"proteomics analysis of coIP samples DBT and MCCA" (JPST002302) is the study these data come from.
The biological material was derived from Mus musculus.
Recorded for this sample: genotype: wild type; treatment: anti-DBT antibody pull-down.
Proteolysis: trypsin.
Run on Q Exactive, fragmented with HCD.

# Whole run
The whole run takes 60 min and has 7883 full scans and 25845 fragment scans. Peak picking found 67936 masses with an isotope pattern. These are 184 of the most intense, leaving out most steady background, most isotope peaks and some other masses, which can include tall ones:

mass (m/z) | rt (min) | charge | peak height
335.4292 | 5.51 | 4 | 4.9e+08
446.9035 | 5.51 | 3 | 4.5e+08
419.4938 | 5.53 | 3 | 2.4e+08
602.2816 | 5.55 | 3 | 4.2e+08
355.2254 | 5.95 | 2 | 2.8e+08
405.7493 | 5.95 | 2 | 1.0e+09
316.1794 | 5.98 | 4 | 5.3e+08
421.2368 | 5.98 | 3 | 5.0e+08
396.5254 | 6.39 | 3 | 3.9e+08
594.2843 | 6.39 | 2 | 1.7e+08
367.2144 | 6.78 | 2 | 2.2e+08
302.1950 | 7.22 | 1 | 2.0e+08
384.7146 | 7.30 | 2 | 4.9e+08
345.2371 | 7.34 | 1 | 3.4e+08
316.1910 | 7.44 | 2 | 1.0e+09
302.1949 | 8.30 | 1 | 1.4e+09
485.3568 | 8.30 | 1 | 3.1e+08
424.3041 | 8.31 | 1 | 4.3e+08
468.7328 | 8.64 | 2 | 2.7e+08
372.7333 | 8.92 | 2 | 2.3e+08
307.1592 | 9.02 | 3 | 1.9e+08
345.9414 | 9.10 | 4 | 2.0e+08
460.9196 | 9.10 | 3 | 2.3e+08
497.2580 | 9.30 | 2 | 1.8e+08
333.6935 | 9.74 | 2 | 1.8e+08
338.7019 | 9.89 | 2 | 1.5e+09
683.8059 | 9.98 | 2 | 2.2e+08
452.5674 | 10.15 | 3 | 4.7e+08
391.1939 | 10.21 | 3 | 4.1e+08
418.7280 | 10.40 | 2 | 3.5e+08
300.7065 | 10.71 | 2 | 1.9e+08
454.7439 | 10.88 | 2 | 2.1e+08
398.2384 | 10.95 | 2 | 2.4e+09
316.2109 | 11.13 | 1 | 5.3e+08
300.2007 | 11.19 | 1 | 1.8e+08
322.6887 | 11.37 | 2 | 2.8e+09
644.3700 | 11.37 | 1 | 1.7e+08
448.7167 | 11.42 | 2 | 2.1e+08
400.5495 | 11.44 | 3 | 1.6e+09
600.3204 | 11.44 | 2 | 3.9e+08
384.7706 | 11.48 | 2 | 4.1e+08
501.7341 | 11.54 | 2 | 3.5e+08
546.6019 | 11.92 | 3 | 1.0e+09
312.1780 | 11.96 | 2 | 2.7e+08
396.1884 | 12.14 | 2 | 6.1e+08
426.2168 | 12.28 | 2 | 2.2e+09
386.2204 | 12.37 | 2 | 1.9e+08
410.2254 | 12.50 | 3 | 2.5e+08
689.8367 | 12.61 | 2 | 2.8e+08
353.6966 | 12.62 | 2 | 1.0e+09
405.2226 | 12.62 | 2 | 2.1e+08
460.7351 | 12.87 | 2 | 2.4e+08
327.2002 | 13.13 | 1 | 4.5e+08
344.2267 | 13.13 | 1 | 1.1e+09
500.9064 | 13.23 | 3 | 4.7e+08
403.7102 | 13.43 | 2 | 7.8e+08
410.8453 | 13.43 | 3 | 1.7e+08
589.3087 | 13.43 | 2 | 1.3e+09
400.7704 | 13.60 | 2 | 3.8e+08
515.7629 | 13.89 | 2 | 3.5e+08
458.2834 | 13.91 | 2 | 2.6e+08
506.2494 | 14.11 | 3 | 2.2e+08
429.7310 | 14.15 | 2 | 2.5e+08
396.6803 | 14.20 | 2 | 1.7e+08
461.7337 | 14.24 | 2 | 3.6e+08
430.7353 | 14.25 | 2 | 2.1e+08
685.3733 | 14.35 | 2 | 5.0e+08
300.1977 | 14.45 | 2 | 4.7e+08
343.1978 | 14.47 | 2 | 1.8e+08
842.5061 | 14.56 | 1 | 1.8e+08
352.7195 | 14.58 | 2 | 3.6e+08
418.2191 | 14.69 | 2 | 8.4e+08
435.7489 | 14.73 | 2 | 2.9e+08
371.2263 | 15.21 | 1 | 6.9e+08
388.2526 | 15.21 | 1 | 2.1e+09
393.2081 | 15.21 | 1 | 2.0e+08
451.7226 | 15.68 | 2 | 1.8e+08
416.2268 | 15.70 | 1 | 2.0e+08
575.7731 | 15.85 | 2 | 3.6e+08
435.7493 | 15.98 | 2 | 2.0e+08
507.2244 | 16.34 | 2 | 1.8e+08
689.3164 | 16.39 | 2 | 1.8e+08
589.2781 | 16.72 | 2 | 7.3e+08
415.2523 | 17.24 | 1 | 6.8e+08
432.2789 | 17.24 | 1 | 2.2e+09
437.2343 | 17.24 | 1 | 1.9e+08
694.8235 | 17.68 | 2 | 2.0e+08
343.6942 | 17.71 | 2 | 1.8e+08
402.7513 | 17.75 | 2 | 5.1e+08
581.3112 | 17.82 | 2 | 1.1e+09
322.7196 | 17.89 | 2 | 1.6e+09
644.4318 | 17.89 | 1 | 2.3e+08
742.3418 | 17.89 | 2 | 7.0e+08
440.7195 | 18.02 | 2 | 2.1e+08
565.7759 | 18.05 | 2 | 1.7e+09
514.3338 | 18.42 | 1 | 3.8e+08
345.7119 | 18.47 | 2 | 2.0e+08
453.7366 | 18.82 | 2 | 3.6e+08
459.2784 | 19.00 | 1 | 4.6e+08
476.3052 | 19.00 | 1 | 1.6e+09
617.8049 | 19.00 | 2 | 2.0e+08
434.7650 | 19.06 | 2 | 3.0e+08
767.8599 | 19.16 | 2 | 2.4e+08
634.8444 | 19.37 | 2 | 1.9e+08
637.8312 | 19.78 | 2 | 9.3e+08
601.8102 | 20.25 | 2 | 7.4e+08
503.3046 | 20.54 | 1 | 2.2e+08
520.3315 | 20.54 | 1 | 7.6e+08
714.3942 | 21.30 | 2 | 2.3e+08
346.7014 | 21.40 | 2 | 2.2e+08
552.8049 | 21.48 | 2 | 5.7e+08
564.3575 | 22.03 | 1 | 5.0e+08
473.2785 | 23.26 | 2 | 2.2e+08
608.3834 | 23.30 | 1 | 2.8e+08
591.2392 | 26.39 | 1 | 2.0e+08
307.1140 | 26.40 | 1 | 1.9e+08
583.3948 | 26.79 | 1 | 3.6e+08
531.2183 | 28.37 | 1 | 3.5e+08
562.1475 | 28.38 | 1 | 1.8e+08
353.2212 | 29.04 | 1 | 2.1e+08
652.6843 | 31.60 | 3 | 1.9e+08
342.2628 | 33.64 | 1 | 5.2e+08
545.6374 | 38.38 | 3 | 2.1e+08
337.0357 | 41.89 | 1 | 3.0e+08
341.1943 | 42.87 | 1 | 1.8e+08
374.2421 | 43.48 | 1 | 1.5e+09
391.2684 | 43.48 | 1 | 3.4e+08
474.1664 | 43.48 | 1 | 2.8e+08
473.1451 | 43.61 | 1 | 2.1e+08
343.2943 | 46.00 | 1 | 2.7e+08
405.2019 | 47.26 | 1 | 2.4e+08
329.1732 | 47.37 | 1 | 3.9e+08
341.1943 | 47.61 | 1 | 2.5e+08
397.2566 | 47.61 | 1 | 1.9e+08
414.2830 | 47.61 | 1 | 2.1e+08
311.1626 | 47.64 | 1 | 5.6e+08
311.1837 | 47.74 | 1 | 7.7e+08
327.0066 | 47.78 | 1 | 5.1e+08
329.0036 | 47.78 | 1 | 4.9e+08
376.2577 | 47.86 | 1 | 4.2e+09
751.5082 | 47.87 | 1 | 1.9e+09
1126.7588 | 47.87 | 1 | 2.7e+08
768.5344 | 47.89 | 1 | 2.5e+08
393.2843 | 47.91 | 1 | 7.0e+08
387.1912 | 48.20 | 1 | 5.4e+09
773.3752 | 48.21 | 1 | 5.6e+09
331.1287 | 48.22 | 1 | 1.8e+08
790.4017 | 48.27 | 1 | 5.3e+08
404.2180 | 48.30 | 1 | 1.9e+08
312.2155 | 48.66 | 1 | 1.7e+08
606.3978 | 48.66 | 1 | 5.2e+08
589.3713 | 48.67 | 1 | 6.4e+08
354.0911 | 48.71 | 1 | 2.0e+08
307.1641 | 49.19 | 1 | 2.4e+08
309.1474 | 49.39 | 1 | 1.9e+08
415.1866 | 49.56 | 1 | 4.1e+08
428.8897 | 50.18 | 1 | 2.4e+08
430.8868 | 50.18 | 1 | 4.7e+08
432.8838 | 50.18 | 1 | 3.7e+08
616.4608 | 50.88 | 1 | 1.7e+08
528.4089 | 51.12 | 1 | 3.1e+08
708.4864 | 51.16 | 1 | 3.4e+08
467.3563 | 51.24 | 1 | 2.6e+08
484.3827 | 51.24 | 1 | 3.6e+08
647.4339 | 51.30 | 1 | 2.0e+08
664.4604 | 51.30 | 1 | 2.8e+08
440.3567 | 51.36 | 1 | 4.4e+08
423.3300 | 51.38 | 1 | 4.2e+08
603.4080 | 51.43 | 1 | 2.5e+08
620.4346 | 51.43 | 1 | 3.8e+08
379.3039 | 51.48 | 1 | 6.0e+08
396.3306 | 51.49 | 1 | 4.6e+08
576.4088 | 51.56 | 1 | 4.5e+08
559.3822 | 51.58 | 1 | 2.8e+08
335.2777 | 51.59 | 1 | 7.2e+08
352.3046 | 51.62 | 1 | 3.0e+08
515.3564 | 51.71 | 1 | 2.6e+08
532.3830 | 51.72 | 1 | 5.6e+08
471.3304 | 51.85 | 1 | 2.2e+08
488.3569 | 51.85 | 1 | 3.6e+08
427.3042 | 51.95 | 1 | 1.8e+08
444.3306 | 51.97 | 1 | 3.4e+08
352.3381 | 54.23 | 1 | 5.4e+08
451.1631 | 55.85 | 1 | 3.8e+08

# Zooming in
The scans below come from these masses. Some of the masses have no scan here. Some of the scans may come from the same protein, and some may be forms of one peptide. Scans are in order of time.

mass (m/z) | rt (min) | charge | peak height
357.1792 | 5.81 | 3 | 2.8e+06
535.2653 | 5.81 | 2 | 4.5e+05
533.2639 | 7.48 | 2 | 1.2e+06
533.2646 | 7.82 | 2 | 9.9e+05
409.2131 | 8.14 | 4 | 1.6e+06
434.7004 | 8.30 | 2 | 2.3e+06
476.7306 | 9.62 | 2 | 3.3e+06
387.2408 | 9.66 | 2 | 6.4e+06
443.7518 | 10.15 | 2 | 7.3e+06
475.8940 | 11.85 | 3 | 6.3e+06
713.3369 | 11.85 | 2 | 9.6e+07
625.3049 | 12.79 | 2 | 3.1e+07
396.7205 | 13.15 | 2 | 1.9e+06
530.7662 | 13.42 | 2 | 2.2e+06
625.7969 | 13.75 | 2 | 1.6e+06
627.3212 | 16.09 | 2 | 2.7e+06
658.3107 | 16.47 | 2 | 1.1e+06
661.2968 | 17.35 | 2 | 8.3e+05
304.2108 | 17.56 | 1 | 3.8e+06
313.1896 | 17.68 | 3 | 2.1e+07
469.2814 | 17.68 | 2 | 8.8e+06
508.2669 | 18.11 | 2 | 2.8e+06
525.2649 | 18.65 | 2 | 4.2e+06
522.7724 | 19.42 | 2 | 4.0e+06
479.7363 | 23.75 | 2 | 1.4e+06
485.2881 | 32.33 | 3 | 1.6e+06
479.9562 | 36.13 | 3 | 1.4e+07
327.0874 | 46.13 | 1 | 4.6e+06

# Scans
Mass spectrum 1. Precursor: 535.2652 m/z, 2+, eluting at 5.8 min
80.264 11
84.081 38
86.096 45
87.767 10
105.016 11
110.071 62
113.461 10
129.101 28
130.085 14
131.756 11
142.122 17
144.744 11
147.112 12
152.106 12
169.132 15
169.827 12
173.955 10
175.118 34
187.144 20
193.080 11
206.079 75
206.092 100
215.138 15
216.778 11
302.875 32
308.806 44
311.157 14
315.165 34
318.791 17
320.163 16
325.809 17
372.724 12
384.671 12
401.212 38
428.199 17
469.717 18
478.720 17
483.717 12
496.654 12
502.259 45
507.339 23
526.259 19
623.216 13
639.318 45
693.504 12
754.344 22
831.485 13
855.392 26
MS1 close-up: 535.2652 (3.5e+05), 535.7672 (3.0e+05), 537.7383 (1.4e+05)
Putative peptide: LTTDHTPER
Reliability: secure
Protein: Protein phosphatase Mn(2+)-dependent 1K (Ppm1k, Q8BXN7)
Labelled peaks: immonium L/I = 86.096; immonium H = 110.071; y1 = 175.118; a2 = 187.144; b2 = 215.138; y5-18^2 = 311.157; y5^2 = 320.163; y3 = 401.212; y7^2 = 428.199; y8-18^2 = 469.717; y8^2 = 478.720; y4 = 502.259; precursor-18^2 = 526.259; y5 = 639.318; y6 = 754.344; y7 = 855.392

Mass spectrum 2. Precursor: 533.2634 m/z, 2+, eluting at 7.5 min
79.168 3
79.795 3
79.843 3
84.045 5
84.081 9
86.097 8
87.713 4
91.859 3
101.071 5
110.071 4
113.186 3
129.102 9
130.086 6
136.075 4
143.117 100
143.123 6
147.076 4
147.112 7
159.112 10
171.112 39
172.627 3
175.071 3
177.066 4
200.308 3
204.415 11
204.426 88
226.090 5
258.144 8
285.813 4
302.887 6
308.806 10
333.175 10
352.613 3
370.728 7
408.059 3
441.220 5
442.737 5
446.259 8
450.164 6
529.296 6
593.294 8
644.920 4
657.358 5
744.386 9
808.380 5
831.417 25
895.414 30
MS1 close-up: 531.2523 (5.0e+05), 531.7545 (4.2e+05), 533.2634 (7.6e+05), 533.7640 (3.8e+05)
Putative peptide: AVSSQM[Oxidation]IGQ[Deamidated]K
Reliability: secure
Protein: Succinate--CoA ligase [ADP-forming] subunit beta, mitochondrial (Sucla2, Q9Z2I9)
Labelled peaks: immonium Q-17 = 84.045; immonium K-17 = 84.081; immonium L/I = 86.097; immonium Q = 101.071; y1-18 = 129.102; y1-17 = 130.086; a2 = 143.117; int. SS-28 = 147.076; y1 = 147.112; b2 = 171.112; int. SS = 175.071; b3 = 258.144; y3 = 333.175; y4 = 446.259; int. SSQM[Oxidation] = 450.164; y5-64 = 529.296; y5 = 593.294; y6-64 = 657.358; y7-64 = 744.386; y7 = 808.380; y8-64 = 831.417; y8 = 895.414

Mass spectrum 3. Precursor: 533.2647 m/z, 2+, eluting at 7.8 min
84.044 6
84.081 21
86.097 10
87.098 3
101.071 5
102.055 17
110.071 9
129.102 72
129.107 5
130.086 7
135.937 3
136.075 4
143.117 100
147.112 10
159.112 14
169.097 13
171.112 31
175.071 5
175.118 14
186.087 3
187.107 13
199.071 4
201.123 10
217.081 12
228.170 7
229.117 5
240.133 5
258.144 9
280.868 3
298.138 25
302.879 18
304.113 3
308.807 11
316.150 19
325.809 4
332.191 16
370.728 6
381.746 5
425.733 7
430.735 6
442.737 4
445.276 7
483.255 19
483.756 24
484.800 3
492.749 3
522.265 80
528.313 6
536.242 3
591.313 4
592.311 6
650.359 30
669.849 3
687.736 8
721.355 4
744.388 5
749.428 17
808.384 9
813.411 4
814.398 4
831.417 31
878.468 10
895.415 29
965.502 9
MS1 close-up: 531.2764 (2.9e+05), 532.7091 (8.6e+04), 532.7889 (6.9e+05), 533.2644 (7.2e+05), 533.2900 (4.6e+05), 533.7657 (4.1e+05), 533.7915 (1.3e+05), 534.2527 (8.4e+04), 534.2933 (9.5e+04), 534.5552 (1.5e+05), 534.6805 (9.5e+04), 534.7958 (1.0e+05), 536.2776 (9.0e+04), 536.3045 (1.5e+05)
The same precursor as scan 2 and at about the same time. A modification may sit on another residue here, which would move the fragments between the two sites. Recurring here: scan 2's b2, b3, y1, y7 and y8.
Putative peptide: AVSSQ[Deamidated]M[Oxidation]IGQK
Reliability: secure
Protein: Succinate--CoA ligase [ADP-forming] subunit beta, mitochondrial (Sucla2, Q9Z2I9)
Labelled peaks: immonium Q-17 = 84.044; immonium K-17 = 84.081; immonium L/I = 86.097; immonium Q = 101.071; y1-18 = 129.102; y1-17 = 130.086; a2 = 143.117; y1 = 147.112; b2 = 171.112; b3-18 = 240.133; b3 = 258.144; int. SSQ[Deamidated] = 304.113; y3 = 332.191; y4 = 445.276; y5-64 = 528.313; y5 = 592.311; y6 = 721.355; y7-64 = 744.388; y7 = 808.384; y8-64 = 831.417; y8 = 895.415

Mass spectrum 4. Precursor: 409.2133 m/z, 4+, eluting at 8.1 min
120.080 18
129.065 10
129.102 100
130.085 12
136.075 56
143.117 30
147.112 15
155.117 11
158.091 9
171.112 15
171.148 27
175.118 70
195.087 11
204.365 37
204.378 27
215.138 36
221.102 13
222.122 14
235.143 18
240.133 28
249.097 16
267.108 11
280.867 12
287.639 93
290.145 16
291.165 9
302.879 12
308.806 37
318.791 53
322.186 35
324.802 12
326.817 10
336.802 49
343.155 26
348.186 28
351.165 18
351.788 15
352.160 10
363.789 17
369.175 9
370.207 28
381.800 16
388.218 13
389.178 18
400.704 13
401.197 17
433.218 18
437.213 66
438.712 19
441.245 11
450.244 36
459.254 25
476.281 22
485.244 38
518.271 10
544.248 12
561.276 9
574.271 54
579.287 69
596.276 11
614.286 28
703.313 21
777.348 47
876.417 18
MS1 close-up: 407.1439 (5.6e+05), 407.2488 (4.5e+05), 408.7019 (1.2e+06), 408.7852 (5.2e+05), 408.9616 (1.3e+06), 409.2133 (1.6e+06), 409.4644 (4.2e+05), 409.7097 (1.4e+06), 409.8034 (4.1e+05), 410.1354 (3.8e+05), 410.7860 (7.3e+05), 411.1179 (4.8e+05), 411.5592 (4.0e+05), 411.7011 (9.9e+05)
Putative peptide: KSATAQAVVYEHGSGK isolated at M+1
Reliability: secure
Protein: Small ribosomal subunit protein uS9m (Mrps9, Q9D7N3)
Labelled peaks: y1-18 = 129.102; y1-17 = 130.085; immonium Y = 136.075; y1 = 147.112; y3 = 291.165; y4 = 348.186; b4-18 = 370.207; b4 = 388.218; y7^2 = 389.178; y8^2 = 438.712; b5-18 = 441.245; b5 = 459.254; y5 = 485.244; y6-18 = 596.276; y6 = 614.286; y7 = 777.348; y8 = 876.417

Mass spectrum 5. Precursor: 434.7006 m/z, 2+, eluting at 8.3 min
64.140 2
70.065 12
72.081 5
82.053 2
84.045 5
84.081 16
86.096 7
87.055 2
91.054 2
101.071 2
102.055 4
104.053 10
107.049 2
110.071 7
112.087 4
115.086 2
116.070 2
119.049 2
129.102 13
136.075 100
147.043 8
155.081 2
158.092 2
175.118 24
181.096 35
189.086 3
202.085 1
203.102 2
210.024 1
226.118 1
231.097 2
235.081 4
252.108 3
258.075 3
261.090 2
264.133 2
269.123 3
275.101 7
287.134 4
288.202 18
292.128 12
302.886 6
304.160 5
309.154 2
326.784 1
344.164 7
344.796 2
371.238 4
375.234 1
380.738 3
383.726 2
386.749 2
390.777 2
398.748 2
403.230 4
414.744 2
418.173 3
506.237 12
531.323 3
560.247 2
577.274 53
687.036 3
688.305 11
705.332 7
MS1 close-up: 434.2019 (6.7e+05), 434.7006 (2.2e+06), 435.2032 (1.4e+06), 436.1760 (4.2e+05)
Putative peptide: YQAAMER
Reliability: secure
Protein: Prostaglandin reductase-3 (Ptgr3, Q8BGC4)
Labelled peaks: immonium E-18 = 84.045; immonium Q = 101.071; immonium E = 102.055; immonium M = 104.053; immonium R-17 = 112.087; immonium Y = 136.075; y1-17 = 158.092; y1 = 175.118; int. ME = 261.090; a2 = 264.133; b2-17 = 275.101; y2-17 = 287.134; b2 = 292.128; y2 = 304.160; y6-18^2 = 344.164; y3-17 = 418.173; y4 = 506.237; y5-17 = 560.247; y5 = 577.274; y6-17 = 688.305; y6 = 705.332

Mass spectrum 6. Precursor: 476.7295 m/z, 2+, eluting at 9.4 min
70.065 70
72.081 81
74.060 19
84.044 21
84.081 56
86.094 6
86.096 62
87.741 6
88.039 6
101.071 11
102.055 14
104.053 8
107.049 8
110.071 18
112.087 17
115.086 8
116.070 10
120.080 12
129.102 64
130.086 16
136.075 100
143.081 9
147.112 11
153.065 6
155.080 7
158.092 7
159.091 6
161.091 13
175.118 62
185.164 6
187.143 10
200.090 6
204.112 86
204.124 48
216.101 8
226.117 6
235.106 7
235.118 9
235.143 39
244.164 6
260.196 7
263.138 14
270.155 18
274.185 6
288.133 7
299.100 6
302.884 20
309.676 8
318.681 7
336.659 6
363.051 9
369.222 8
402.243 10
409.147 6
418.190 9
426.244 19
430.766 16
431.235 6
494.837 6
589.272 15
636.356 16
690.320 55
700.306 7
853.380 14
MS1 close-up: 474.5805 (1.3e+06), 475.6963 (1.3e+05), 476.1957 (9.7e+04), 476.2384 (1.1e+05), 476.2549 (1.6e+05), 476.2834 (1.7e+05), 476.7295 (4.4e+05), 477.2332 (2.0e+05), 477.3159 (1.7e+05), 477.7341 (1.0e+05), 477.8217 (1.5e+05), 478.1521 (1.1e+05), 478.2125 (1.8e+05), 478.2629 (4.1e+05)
Putative peptide: VYTM[Dioxidation]GPPR
Reliability: probable
Labelled peaks: immonium P = 70.065; immonium V = 72.081; immonium T = 74.060; immonium M = 104.053; immonium R-17 = 112.087; immonium Y = 136.075; int. GP = 155.080; y1-17 = 158.092; y1 = 175.118; a2 = 235.143; b2 = 263.138; y6-18^2 = 336.659; y3 = 369.222; y7-18^2 = 418.190; y4 = 426.244; y5 = 589.272; y6 = 690.320; y7 = 853.380

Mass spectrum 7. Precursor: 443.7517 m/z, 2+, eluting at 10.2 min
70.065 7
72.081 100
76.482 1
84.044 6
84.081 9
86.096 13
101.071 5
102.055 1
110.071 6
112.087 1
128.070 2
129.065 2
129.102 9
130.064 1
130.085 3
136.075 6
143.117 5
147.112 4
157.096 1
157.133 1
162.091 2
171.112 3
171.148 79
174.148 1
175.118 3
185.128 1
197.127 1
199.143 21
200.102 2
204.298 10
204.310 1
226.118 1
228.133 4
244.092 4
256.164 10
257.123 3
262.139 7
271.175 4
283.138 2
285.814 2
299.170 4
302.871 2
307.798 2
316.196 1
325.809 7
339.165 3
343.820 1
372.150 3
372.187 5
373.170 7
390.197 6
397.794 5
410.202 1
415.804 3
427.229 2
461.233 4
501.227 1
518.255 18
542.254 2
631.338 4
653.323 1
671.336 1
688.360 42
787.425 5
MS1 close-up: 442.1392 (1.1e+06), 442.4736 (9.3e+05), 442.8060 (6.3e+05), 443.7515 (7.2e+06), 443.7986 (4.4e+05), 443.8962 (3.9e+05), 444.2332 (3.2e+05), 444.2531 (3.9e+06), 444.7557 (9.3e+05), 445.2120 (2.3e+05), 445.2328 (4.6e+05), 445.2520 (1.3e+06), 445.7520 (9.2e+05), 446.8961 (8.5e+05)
Putative peptide: VVGLGAQDK
Reliability: secure
Protein: Ficolin-1 (Fcn1, O70165)
Labelled peaks: immonium V = 72.081; immonium Q-17 = 84.044; immonium K-17 = 84.081; immonium L/I = 86.096; immonium Q = 101.071; int. GA = 129.065; y1-18 = 129.102; y1-17 = 130.085; int. GL-28 = 143.117; y1 = 147.112; int. VG = 157.096; int. GL = 171.112; a2 = 171.148; b2 = 199.143; int. AQ = 200.102; int. GLG = 228.133; int. QD = 244.092; b3 = 256.164; int. GAQ = 257.123; y2 = 262.139; int. GLGA = 299.170; int. GAQD = 372.150; y3-18 = 372.187; y3-17 = 373.170; y3 = 390.197; y4 = 461.233; y5-17 = 501.227; y5 = 518.255; y6 = 631.338; y7-17 = 671.336; y7 = 688.360; y8 = 787.425

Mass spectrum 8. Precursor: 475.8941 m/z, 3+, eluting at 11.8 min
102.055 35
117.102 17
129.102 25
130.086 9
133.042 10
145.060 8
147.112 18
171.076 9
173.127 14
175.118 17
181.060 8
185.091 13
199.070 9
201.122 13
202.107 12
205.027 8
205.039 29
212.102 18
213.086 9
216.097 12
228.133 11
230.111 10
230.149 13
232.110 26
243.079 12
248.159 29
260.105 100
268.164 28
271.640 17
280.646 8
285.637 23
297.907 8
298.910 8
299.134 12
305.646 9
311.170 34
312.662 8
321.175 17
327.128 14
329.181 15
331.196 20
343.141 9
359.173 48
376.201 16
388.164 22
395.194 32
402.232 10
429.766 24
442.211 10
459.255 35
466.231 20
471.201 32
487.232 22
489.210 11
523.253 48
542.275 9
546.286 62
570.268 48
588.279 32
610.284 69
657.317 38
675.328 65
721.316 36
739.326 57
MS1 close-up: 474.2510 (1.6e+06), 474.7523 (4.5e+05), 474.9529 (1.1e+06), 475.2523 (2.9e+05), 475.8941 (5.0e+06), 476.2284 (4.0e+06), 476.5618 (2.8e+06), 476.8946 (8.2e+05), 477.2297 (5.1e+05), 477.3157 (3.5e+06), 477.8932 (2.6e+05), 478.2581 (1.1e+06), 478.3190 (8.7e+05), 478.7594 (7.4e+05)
Putative peptide: VC[Carbamidomethyl]VQTVESGAM[Oxidation]TK
Reliability: secure
Protein: Isocitrate dehydrogenase [NADP], mitochondrial (Idh2, P54071)
Labelled peaks: immonium E = 102.055; y1-18 = 129.102; y1-17 = 130.086; immonium C(cam) = 133.042; int. SG = 145.060; y1 = 147.112; int. TV-28 = 173.127; int. TV = 201.122; int. QT-18 = 212.102; int. SGA = 216.097; int. VQ = 228.133; int. QT = 230.111; y2-18 = 230.149; a2 = 232.110; y2 = 248.159; b2 = 260.105; y6^2 = 305.646; int. VQT-18 = 311.170; int. VQT = 329.181; y3-64 = 331.196; b3 = 359.173; int. C[Carbamidomethyl]VQ = 388.164; y3 = 395.194; y4-64 = 402.232; y5-64 = 459.255; y4 = 466.231; b4 = 487.232; int. C[Carbamidomethyl]VQT = 489.210; y5 = 523.253; y6-64 = 546.286; b5-18 = 570.268; b5 = 588.279; y6 = 610.284; y7-64 = 675.328; y7-18 = 721.316; y7 = 739.326

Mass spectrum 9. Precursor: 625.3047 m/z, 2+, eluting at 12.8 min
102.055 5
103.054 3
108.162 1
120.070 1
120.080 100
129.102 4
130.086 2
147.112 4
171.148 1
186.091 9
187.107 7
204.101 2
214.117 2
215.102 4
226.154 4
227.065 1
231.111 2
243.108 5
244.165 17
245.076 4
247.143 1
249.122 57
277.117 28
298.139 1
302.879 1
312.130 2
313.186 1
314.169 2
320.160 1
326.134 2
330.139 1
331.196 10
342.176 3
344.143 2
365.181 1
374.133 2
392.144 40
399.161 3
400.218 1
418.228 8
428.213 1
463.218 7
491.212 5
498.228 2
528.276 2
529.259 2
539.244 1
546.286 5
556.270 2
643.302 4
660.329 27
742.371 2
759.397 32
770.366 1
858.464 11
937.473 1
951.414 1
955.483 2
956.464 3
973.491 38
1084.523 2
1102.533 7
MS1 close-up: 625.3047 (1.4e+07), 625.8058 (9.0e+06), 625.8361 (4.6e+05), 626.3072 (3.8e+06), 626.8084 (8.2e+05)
Putative peptide: FEDVVNQSSPK
Reliability: secure
Protein: Nucleolysin TIAR (Tial1, P70318)
Labelled peaks: immonium E = 102.055; immonium F = 120.080; y1-18 = 129.102; y1-17 = 130.086; y1 = 147.112; int. DV-28 = 187.107; int. VN = 214.117; int. DV = 215.102; y2-18 = 226.154; int. ED-18 = 227.065; int. NQ = 243.108; y2 = 244.165; int. ED = 245.076; a2 = 249.122; b2 = 277.117; int. NQS-18 = 312.130; y3-18 = 313.186; y3-17 = 314.169; int. EDV-18 = 326.134; int. NQS = 330.139; y3 = 331.196; int. VNQ = 342.176; int. EDV = 344.143; b3-18 = 374.133; b3 = 392.144; y4-18 = 400.218; y4 = 418.228; int. DVVN = 428.213; a4 = 463.218; b4 = 491.212; y5-18 = 528.276; y5-17 = 529.259; y5 = 546.286; y6-17 = 643.302; y6 = 660.329; y7-17 = 742.371; y7 = 759.397; y8 = 858.464; y9-18 = 955.483; y9-17 = 956.464; y9 = 973.491; y10-18 = 1084.523; y10 = 1102.533

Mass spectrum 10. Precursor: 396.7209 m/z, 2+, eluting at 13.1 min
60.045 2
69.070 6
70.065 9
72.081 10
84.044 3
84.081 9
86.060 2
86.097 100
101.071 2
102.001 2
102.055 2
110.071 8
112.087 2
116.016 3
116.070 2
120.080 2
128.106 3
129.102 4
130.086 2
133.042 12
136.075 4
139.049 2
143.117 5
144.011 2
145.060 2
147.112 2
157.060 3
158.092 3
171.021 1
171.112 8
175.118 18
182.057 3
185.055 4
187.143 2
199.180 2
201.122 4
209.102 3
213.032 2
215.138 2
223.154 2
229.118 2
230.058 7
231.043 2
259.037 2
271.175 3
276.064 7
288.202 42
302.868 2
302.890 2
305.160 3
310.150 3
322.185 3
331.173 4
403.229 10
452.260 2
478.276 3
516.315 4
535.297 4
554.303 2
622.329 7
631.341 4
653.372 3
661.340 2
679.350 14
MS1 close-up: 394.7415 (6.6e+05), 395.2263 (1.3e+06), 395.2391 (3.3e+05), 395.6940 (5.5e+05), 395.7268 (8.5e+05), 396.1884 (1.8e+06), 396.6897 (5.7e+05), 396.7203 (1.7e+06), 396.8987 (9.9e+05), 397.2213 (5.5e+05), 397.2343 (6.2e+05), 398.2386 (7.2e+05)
Putative peptide: IGSGGVFR
Reliability: secure
Protein: Keratin, type I cytoskeletal 19 (Krt19, P19001) (or a close relative)
Labelled peaks: immonium S = 60.045; immonium V = 72.081; immonium L/I = 86.097; immonium R-17 = 112.087; immonium F = 120.080; a2 = 143.117; int. GS = 145.060; y1-17 = 158.092; b2 = 171.112; y1 = 175.118; y2-17 = 305.160; y2 = 322.185; y7-18^2 = 331.173; y4 = 478.276; y5 = 535.297; y6 = 622.329; y7-18 = 661.340; y7 = 679.350

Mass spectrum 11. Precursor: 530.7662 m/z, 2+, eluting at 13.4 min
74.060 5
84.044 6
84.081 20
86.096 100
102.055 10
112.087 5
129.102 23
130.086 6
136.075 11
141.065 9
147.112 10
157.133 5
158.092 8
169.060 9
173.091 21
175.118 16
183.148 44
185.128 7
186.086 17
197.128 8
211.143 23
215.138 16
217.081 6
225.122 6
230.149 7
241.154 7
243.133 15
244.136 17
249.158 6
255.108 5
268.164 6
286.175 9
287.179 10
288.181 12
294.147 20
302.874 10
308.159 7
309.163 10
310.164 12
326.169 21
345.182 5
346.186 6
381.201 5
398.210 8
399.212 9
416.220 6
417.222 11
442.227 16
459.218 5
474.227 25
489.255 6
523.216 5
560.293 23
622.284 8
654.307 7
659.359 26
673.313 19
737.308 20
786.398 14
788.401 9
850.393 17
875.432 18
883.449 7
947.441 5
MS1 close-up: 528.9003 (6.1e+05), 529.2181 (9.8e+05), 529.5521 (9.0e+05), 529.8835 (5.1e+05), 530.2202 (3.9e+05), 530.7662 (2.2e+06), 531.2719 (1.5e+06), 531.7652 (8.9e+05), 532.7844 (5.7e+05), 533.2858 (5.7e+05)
Putative peptide: IPLDVNDM[Oxidation]K
Reliability: probable
Protein: Cysteine desulfurase (Nfs1, Q9Z1J3)
Labelled peaks: immonium K-17 = 84.081; immonium L/I = 86.096; y1-18 = 129.102; y1-17 = 130.086; y1 = 147.112; a2 = 183.148; b2 = 211.143; y2-64 = 230.149; y2 = 294.147; int. PLD = 326.169; y8-64^2 = 442.227; y4-64 = 459.218; y8^2 = 474.227; y4 = 523.216; y5 = 622.284; int. PLDVND = 654.307; y6-64 = 673.313; y6 = 737.308; y7-64 = 786.398; y7 = 850.393; y8-64 = 883.449; y8 = 947.441

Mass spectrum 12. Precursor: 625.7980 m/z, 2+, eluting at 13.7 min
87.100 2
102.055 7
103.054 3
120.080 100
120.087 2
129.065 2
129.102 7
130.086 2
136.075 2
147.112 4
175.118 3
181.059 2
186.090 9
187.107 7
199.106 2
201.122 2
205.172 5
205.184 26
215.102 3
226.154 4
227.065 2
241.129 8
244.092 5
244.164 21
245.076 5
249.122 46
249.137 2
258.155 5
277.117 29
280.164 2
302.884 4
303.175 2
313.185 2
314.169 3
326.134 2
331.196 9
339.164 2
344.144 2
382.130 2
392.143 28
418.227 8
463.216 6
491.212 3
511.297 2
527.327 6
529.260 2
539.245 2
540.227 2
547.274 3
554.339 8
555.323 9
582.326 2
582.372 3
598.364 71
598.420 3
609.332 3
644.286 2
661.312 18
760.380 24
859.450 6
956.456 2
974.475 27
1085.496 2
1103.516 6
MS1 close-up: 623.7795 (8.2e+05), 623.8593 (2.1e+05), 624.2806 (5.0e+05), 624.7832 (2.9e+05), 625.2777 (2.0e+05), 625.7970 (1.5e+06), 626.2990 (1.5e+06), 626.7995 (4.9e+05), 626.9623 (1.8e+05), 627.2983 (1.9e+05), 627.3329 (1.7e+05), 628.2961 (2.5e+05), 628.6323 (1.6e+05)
Relative to scan 9, this peptide measures about 0.99 Da heavier. Recurring here: that scan's b2, b3, b4, y1, y2, y3 and y4. Moved by the same mass: scan 9's y5 to 547.274, y6 to 661.312, y7 to 760.380, y8 to 859.450, y9 to 974.475.
Putative peptide: FEDVVNQ[Deamidated]SSPK
Reliability: probable
Other contenders: FEDVVN[Deamidated]QSSPK (outside chance)
Protein: Nucleolysin TIAR (Tial1, P70318)
Labelled peaks (first sequence): immonium E = 102.055; immonium F = 120.080; y1-18 = 129.102; y1-17 = 130.086; y1 = 147.112; int. DV-28 = 187.107; int. DV = 215.102; y2-18 = 226.154; int. ED-18 = 227.065; int. NQ[Deamidated] = 244.092; y2 = 244.164; int. ED = 245.076; a2 = 249.122; b2 = 277.117; y3-18 = 313.185; y3-17 = 314.169; int. EDV-18 = 326.134; y3 = 331.196; int. EDV = 344.144; b3 = 392.143; y4 = 418.227; a4 = 463.216; b4 = 491.212; y5-18 = 529.260; y5 = 547.274; y6-17 = 644.286; y6 = 661.312; y7 = 760.380; y8 = 859.450; y9-18 = 956.456; y9 = 974.475; y10 = 1103.516

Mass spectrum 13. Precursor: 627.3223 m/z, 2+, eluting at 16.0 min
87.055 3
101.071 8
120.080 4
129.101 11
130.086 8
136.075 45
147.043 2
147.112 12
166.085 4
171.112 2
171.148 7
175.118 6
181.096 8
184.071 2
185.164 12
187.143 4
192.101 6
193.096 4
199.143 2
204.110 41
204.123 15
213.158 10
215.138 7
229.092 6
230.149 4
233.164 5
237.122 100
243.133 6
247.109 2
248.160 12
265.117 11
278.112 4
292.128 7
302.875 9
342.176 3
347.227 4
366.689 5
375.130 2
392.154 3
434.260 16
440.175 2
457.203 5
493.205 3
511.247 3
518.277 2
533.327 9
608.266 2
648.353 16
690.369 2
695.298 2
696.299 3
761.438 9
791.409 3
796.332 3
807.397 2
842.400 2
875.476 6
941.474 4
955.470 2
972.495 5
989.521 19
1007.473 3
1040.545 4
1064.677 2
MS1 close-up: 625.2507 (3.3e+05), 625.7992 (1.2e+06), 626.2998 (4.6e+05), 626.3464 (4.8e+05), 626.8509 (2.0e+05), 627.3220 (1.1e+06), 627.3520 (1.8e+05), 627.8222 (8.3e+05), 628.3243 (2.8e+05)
Putative peptide: TYNNLDVSVTK
Reliability: secure
Protein: 5'-AMP-activated protein kinase subunit gamma-1 (Prkag1, O54950)
Labelled peaks: immonium N = 87.055; y1-18 = 129.101; y1-17 = 130.086; immonium Y = 136.075; y1 = 147.112; int. NN = 229.092; y2-18 = 230.149; a2 = 237.122; b2-18 = 247.109; y2 = 248.160; b2 = 265.117; int. YN = 278.112; int. NNL = 342.176; y3 = 347.227; int. YNN = 392.154; y4 = 434.260; int. NNLD = 457.203; b4 = 493.205; y5 = 533.327; y6 = 648.353; y7 = 761.438; y8 = 875.476; y9-17 = 972.495; y9 = 989.521

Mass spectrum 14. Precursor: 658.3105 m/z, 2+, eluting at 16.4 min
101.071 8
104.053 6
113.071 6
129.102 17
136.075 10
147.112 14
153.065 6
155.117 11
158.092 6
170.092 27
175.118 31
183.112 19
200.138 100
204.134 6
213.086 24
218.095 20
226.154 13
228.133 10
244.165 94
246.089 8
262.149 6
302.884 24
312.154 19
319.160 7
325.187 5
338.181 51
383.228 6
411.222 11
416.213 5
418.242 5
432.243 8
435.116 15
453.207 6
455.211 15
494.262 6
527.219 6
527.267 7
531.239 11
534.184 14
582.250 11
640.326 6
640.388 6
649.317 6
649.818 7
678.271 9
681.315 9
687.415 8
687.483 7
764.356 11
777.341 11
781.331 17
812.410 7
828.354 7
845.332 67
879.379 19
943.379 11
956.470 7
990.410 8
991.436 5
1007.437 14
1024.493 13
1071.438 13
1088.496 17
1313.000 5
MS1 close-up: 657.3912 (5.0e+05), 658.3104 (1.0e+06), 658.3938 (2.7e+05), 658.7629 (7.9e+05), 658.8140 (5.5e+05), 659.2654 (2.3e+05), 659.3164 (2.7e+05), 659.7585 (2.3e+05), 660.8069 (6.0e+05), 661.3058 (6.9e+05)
Putative peptide: NLPDVVM[Oxidation]N[Deamidated]GDPK
Reliability: secure
Protein: Cysteine desulfurase (Nfs1, Q9Z1J3)
Labelled peaks: immonium M = 104.053; y1-18 = 129.102; y1 = 147.112; a2 = 200.138; y2-18 = 226.154; b2 = 228.133; y2 = 244.165; int. PDV = 312.154; b3 = 325.187; int. PDVV = 411.222; y4 = 416.213; int. M[Oxidation]N[Deamidated]GD = 435.116; y5 = 531.239; y6 = 678.271; y7 = 777.341; y8-64 = 812.410; y9 = 991.436; y10-64 = 1024.493; y10 = 1088.496

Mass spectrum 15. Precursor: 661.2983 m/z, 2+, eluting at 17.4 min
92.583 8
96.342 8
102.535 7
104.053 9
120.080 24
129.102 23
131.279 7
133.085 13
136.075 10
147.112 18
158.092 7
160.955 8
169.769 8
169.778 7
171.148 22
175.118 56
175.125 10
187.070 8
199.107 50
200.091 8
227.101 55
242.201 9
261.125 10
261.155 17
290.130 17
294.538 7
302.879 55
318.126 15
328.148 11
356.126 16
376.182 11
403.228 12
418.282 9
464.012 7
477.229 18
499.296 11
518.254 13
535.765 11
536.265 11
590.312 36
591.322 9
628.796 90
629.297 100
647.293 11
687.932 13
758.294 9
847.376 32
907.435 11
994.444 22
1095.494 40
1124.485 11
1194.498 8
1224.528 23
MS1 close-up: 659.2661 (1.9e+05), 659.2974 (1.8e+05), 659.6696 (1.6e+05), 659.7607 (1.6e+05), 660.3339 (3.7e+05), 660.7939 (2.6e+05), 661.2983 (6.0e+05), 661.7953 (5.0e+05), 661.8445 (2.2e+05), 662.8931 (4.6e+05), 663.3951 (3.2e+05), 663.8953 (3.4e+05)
Putative peptide: PETFAEEDIDR
Reliability: secure
Protein: Small ribosomal subunit protein uS9m (Mrps9, Q9D7N3)
Labelled peaks: immonium F = 120.080; y1-17 = 158.092; y1 = 175.118; a2 = 199.107; b2 = 227.101; b3 = 328.148; y3 = 403.228; y4 = 518.254; y5 = 647.293; y7 = 847.376; y8 = 994.444; y9 = 1095.494; y10 = 1224.528

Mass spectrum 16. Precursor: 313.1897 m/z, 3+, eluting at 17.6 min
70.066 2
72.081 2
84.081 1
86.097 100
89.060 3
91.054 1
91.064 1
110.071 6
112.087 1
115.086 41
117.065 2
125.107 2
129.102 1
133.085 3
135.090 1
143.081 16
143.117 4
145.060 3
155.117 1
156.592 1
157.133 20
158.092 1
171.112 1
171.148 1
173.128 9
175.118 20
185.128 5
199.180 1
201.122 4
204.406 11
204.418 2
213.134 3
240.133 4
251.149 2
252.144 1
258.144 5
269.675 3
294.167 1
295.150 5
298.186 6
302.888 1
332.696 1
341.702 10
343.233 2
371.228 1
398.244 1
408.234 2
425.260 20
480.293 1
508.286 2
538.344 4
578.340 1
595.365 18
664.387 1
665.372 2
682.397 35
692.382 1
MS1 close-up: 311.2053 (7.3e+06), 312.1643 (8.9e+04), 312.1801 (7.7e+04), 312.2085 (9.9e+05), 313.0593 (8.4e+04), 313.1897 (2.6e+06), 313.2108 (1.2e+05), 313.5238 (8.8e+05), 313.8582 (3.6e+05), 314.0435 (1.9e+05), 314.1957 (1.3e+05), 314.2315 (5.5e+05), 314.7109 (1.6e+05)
Putative peptide: AALSGLLHR
Reliability: secure
Protein: Trifunctional enzyme subunit beta, mitochondrial (Hadhb, Q99JY0)
Labelled peaks: immonium L/I = 86.097; immonium H = 110.071; immonium R-17 = 112.087; a2 = 115.086; int. SG-28 = 117.065; b2 = 143.081; int. GL-28 = 143.117; int. SG = 145.060; y2^2 = 156.592; int. AL-28 = 157.133; y1-17 = 158.092; int. GL = 171.112; int. LS-28 = 173.128; y1 = 175.118; int. AL = 185.128; int. LS = 201.122; y3^2 = 213.134; int. LSG-18 = 240.133; int. LH = 251.149; int. LSG = 258.144; y4^2 = 269.675; y2-18 = 294.167; y2-17 = 295.150; y5^2 = 298.186; y6-18^2 = 332.696; y6^2 = 341.702; int. LSGL = 371.228; y7^2 = 398.244; y3-17 = 408.234; y3 = 425.260; y4 = 538.344; y5-17 = 578.340; y5 = 595.365; y6-18 = 664.387; y6-17 = 665.372; y6 = 682.397

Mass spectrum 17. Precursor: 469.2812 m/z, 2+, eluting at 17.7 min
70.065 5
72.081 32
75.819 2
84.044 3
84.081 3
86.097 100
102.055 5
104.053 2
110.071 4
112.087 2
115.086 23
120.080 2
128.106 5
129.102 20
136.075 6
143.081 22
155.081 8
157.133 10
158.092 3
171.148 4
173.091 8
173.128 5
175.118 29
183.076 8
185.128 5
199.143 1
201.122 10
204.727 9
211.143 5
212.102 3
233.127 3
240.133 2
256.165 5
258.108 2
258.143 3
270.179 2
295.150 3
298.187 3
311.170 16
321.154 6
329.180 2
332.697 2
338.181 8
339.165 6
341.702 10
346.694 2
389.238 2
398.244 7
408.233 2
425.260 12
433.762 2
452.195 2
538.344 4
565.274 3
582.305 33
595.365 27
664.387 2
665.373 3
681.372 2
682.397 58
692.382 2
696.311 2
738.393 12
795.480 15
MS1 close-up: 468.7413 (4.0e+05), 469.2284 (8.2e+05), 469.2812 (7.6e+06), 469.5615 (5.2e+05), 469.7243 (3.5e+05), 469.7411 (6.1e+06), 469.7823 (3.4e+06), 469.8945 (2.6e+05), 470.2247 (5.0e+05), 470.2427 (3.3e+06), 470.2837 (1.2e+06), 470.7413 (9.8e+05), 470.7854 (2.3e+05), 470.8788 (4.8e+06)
Same neutral mass as scan 16, at another charge and at about the same time. Recurring here: scan 16's y1, y3, y4, y5, y5^2, y6, y6^2 and y7^2.
Putative peptide: AALSGLLHR
Reliability: secure
Protein: Trifunctional enzyme subunit beta, mitochondrial (Hadhb, Q99JY0)
Labelled peaks: immonium L/I = 86.097; immonium H = 110.071; immonium R-17 = 112.087; a2 = 115.086; b2 = 143.081; int. AL-28 = 157.133; y1-17 = 158.092; int. LS-28 = 173.128; y1 = 175.118; int. AL = 185.128; int. LS = 201.122; int. LSG-18 = 240.133; b3 = 256.165; int. LSG = 258.143; y2-17 = 295.150; y5^2 = 298.187; int. ALSG = 329.180; y6-18^2 = 332.697; y6^2 = 341.702; y7-18^2 = 389.238; y7^2 = 398.244; y3-17 = 408.233; y3 = 425.260; y8^2 = 433.762; y4 = 538.344; y5 = 595.365; y6-18 = 664.387; y6-17 = 665.373; y6 = 682.397; y7 = 795.480

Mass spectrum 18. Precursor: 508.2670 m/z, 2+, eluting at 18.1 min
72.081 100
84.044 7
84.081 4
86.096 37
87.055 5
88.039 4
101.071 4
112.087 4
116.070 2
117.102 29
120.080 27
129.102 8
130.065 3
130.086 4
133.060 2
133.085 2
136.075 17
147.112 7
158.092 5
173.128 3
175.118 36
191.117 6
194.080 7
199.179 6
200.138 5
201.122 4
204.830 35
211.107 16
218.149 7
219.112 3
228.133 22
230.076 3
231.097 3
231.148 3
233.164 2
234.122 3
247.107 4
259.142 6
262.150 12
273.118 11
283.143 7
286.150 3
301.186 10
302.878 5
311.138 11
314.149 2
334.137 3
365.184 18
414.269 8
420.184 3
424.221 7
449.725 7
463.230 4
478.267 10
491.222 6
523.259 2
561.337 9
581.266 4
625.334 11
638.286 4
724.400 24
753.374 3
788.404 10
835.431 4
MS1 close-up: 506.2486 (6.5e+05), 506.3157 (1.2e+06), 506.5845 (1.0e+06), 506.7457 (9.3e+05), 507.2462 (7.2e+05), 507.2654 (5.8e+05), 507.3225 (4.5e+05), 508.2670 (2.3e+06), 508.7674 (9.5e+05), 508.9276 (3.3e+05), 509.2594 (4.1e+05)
Putative peptide: VQYFIM[Oxidation]AK
Reliability: secure
Protein: Laforin (Epm2a, Q9WUA5)
Labelled peaks: immonium V = 72.081; immonium Q-17 = 84.044; immonium K-17 = 84.081; immonium L/I = 86.096; immonium Q = 101.071; immonium F = 120.080; y1-18 = 129.102; y1-17 = 130.086; immonium Y = 136.075; y1 = 147.112; a2 = 200.138; y2-17 = 201.122; b2-17 = 211.107; y2 = 218.149; b2 = 228.133; int. YF-28 = 283.143; y3-64 = 301.186; int. YF = 311.138; y3 = 365.184; y4-64 = 414.269; int. YFI = 424.221; y4 = 478.267; y5-64 = 561.337; y5 = 625.334; y6-64 = 724.400; y6 = 788.404

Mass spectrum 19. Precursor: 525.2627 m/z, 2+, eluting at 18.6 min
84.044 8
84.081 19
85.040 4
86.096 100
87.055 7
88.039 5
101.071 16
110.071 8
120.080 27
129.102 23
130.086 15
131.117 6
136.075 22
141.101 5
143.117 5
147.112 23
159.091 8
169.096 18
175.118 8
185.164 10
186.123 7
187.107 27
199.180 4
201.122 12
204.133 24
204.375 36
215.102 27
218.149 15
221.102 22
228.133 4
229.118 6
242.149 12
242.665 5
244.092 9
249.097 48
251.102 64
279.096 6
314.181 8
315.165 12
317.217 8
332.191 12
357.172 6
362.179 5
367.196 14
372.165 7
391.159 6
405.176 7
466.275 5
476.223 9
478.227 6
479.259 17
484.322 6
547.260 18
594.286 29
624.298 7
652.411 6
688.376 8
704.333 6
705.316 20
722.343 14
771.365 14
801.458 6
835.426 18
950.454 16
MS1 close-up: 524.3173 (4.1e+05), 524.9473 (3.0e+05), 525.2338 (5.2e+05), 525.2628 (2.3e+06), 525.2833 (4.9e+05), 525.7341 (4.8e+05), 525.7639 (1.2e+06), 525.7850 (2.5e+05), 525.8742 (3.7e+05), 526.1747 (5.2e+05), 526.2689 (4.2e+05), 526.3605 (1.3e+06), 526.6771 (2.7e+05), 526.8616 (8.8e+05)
Putative peptide: VDLQDFQGK
Reliability: secure
Protein: Ficolin-1 (Fcn1, O70165)
Labelled peaks: immonium Q-17 = 84.044; immonium K-17 = 84.081; immonium L/I = 86.096; immonium D = 88.039; immonium Q = 101.071; immonium F = 120.080; y1-18 = 129.102; y1-17 = 130.086; y1 = 147.112; y2-18 = 186.123; a2 = 187.107; int. DL-28 = 201.122; y2 = 204.133; b2 = 215.102; int. DL = 229.118; int. LQ = 242.149; int. QD = 244.092; y3-18 = 314.181; y3-17 = 315.165; y3 = 332.191; int. DLQ = 357.172; int. QDF = 391.159; y4 = 479.259; y5 = 594.286; y6-18 = 704.333; y6-17 = 705.316; y6 = 722.343; y7 = 835.426; y8 = 950.454

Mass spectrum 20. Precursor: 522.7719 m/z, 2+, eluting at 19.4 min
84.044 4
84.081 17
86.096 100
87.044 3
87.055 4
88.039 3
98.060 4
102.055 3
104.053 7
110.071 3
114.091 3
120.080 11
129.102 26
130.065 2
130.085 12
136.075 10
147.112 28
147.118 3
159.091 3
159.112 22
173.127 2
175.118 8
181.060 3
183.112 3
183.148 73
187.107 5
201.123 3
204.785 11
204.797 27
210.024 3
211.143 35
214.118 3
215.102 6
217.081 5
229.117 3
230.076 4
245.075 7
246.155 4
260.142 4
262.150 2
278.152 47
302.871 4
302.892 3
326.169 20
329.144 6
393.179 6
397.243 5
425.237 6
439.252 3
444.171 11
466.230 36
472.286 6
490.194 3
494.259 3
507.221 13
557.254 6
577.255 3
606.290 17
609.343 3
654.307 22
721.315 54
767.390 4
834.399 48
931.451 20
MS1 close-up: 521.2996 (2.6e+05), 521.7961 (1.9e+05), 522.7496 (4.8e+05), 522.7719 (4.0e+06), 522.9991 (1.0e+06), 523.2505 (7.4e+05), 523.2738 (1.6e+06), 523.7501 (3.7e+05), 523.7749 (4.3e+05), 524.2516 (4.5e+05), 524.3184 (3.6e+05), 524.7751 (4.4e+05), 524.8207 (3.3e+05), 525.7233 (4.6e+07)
Relative to scan 11, the neutral mass is about 15.99 Da lighter. Shared peaks include scan 11's b2 and y1. Shifted by that mass: scan 11's y2 to 278.152, y4 to 507.221, y5 to 606.290, y6 to 721.315, y7 to 834.399.
Putative peptide: IPLDVNDMK
Reliability: secure
Protein: Cysteine desulfurase (Nfs1, Q9Z1J3)
Labelled peaks: immonium K-17 = 84.081; immonium L/I = 86.096; immonium N = 87.055; immonium D = 88.039; immonium M = 104.053; y1-18 = 129.102; y1-17 = 130.085; y1 = 147.112; a2 = 183.148; int. DV-28 = 187.107; int. LD-28 = 201.123; b2 = 211.143; int. VN = 214.118; int. DV = 215.102; int. LD = 229.117; int. ND = 230.076; y2-18 = 260.142; y2 = 278.152; int. PLD = 326.169; int. DVN = 329.144; y3 = 393.179; int. PLDV = 425.237; b4 = 439.252; int. DVND = 444.171; y8^2 = 466.230; y4-17 = 490.194; y4 = 507.221; y5 = 606.290; int. PLDVND = 654.307; y6 = 721.315; b7 = 767.390; y7 = 834.399; y8 = 931.451

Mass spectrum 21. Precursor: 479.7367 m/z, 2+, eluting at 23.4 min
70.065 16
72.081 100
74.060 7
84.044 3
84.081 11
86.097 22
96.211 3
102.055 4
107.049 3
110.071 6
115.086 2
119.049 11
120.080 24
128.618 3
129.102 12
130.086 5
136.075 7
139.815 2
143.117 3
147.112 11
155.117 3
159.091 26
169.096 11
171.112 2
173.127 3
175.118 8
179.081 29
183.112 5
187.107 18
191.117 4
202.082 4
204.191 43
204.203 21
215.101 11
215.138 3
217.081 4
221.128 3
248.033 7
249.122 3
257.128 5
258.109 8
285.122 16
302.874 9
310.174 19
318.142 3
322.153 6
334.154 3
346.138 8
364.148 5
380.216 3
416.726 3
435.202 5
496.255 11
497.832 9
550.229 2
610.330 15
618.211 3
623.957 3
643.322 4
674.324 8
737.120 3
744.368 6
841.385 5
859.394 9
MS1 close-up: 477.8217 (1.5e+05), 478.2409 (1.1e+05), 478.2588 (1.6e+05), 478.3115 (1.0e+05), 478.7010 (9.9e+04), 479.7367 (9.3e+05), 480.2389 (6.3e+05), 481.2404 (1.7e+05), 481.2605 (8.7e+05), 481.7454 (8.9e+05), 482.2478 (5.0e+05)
Putative peptide: VDTFWYK
Reliability: secure
Protein: Laforin (Epm2a, Q9WUA5)
Labelled peaks: immonium V = 72.081; immonium T = 74.060; immonium K-17 = 84.081; immonium F = 120.080; y1-18 = 129.102; y1-17 = 130.086; immonium Y = 136.075; y1 = 147.112; immonium W = 159.091; a2 = 187.107; b2 = 215.101; int. DT = 217.081; int. TF-28 = 221.128; int. TF = 249.122; y2 = 310.174; int. FW = 334.154; int. DTF-18 = 346.138; int. DTF = 364.148; int. TFW = 435.202; y3 = 496.255; int. DTFW = 550.229; y4 = 643.322; y5 = 744.368; y6-18 = 841.385; y6 = 859.394

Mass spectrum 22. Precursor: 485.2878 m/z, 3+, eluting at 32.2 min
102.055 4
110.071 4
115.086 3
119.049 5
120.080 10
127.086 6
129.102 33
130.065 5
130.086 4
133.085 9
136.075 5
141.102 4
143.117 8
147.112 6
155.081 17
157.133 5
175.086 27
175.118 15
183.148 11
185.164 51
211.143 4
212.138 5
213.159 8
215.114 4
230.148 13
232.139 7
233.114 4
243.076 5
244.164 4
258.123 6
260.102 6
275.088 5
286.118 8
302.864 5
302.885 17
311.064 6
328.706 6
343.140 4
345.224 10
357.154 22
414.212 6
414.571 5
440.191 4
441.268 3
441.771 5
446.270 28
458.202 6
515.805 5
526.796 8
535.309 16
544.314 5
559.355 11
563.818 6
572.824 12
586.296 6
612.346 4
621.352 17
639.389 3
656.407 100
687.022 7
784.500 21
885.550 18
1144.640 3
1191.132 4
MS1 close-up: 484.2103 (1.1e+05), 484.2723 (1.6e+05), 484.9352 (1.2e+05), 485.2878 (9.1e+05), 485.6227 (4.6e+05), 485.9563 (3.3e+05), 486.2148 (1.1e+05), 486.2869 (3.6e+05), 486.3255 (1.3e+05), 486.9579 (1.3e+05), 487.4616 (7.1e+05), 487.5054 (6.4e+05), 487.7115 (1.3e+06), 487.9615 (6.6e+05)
Putative peptide: LVPGW[Oxidation]TKPITIGR
Reliability: probable
Protein: Isocitrate dehydrogenase [NADP], mitochondrial (Idh2, P54071)
Labelled peaks: int. PG-28 = 127.086; int. PG = 155.081; y1 = 175.118; int. PI-28 = 183.148; a2 = 185.164; int. PI = 211.143; int. TK-18 = 212.138; b2 = 213.159; y2-17 = 215.114; int. TK = 230.148; y2 = 232.139; int. GW[Oxidation] = 260.102; y6^2 = 328.706; y3 = 345.224; int. PGW[Oxidation] = 357.154; y11^3 = 414.571; y4 = 446.270; int. PGW[Oxidation]T = 458.202; y9-18^2 = 535.309; y9^2 = 544.314; y5 = 559.355; y10-18^2 = 563.818; y10^2 = 572.824; int. PGW[Oxidation]TK = 586.296; y11-18^2 = 612.346; y11^2 = 621.352; y6 = 656.407; y7 = 784.500; y8 = 885.550; y10 = 1144.640

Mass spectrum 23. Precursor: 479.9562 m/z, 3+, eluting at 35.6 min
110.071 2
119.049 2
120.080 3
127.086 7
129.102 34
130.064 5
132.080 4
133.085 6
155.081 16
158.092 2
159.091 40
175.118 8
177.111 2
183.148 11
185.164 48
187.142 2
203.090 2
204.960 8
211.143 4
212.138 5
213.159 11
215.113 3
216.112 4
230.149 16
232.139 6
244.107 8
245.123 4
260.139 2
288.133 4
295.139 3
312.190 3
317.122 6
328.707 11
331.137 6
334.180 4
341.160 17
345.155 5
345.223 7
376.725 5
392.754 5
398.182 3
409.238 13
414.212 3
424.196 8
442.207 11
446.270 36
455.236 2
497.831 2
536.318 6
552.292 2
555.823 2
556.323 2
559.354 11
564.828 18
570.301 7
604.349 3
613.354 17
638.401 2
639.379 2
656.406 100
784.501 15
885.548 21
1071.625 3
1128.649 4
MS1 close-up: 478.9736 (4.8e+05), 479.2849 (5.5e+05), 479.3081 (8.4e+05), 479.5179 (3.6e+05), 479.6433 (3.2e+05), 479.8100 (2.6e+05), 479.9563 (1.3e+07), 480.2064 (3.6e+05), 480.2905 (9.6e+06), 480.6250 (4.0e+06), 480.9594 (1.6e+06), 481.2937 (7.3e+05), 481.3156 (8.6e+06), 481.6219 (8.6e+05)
Against scan 22, this peptide measures about 15.99 Da lighter. The peaks in common include that scan's y2, y3, y4, y5, y6, y6^2, y7 and y8. Shifted by that mass, divided by the ion's charge: that scan's y9^2 to 536.318, y10 to 1128.649, y10^2 to 564.828, y11^2 to 613.354, y11^3 to 409.238.
Putative peptide: LVPGWTKPITIGR
Reliability: secure
Protein: Isocitrate dehydrogenase [NADP], mitochondrial (Idh2, P54071)
Labelled peaks: int. PG-28 = 127.086; int. PG = 155.081; y1-17 = 158.092; immonium W = 159.091; y1 = 175.118; int. PI-28 = 183.148; a2 = 185.164; int. PI = 211.143; int. TK-18 = 212.138; b2 = 213.159; y2-17 = 215.113; int. GW-28 = 216.112; int. TK = 230.149; y2 = 232.139; int. GW = 244.107; int. WT-28 = 260.139; int. WT = 288.133; int. PIT = 312.190; y6^2 = 328.707; int. PGW = 341.160; int. GWT = 345.155; y3 = 345.223; y7^2 = 392.754; y11^3 = 409.238; int. PGWT = 442.207; y4 = 446.270; y9^2 = 536.318; y10-18^2 = 555.823; y10-18^2 13C = 556.323; y5 = 559.354; y10^2 = 564.828; int. PGWTK = 570.301; y11-18^2 = 604.349; y11^2 = 613.354; y6-18 = 638.401; y6-17 = 639.379; y6 = 656.406; y7 = 784.501; y8 = 885.548; y9 = 1071.625; y10 = 1128.649

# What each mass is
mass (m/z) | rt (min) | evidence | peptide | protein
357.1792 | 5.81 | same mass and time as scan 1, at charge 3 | LTTDHTPER | Ppm1k
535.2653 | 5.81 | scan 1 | LTTDHTPER | Ppm1k
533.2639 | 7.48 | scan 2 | AVSSQM[Oxidation]IGQ[Deamidated]K | Sucla2
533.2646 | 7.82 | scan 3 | AVSSQ[Deamidated]M[Oxidation]IGQK | Sucla2
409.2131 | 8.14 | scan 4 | KSATAQAVVYEHGSGK isolated at M+1 | Mrps9
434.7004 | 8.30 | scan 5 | YQAAMER | Ptgr3
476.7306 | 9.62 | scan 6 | VYTM[Dioxidation]GPPR | -
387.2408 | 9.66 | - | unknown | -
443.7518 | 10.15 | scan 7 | VVGLGAQDK | Fcn1
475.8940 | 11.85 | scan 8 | VC[Carbamidomethyl]VQTVESGAM[Oxidation]TK | Idh2
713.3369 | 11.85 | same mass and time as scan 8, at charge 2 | VC[Carbamidomethyl]VQTVESGAM[Oxidation]TK | Idh2
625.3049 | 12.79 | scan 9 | FEDVVNQSSPK | Tial1
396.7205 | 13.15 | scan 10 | IGSGGVFR | Krt19 (or a close relative)
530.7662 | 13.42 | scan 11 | IPLDVNDM[Oxidation]K | Nfs1
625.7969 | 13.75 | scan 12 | FEDVVNQ[Deamidated]SSPK (site uncertain) | Tial1
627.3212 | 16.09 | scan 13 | TYNNLDVSVTK | Prkag1
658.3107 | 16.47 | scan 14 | NLPDVVM[Oxidation]N[Deamidated]GDPK | Nfs1
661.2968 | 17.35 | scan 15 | PETFAEEDIDR | Mrps9
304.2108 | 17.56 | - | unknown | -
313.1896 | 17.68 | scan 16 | AALSGLLHR | Hadhb
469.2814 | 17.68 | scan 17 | AALSGLLHR | Hadhb
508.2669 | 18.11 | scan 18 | VQYFIM[Oxidation]AK | Epm2a
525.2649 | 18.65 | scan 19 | VDLQDFQGK | Fcn1
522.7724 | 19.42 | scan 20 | IPLDVNDMK | Nfs1
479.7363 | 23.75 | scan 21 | VDTFWYK | Epm2a
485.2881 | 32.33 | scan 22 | LVPGW[Oxidation]TKPITIGR | Idh2
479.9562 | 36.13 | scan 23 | LVPGWTKPITIGR | Idh2
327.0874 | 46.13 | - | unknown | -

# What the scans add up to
- Scans 4 and 15: 2 peptides of Small ribosomal subunit protein uS9m (Mrps9, Q9D7N3). These scans cover residues 96-106 and 271-286 of its 390 residues.
- Scans 7 and 19: 2 peptides of Ficolin-1 (Fcn1, O70165). These scans cover residues 33-41 and 214-222 of its 334 residues.
- Scans 8, 22 and 23: 2 peptides of Isocitrate dehydrogenase [NADP], mitochondrial (Idh2, P54071). These scans cover residues 160-172 and 401-413 of its 452 residues.
- Scans 11, 14 and 20: 2 peptides of Cysteine desulfurase (Nfs1, Q9Z1J3). These scans cover residues 242-250 and 338-349 of its 459 residues.
- Scans 18 and 21: 2 peptides of Laforin (Epm2a, Q9WUA5). These scans cover residues 80-86 and 291-298 of its 330 residues.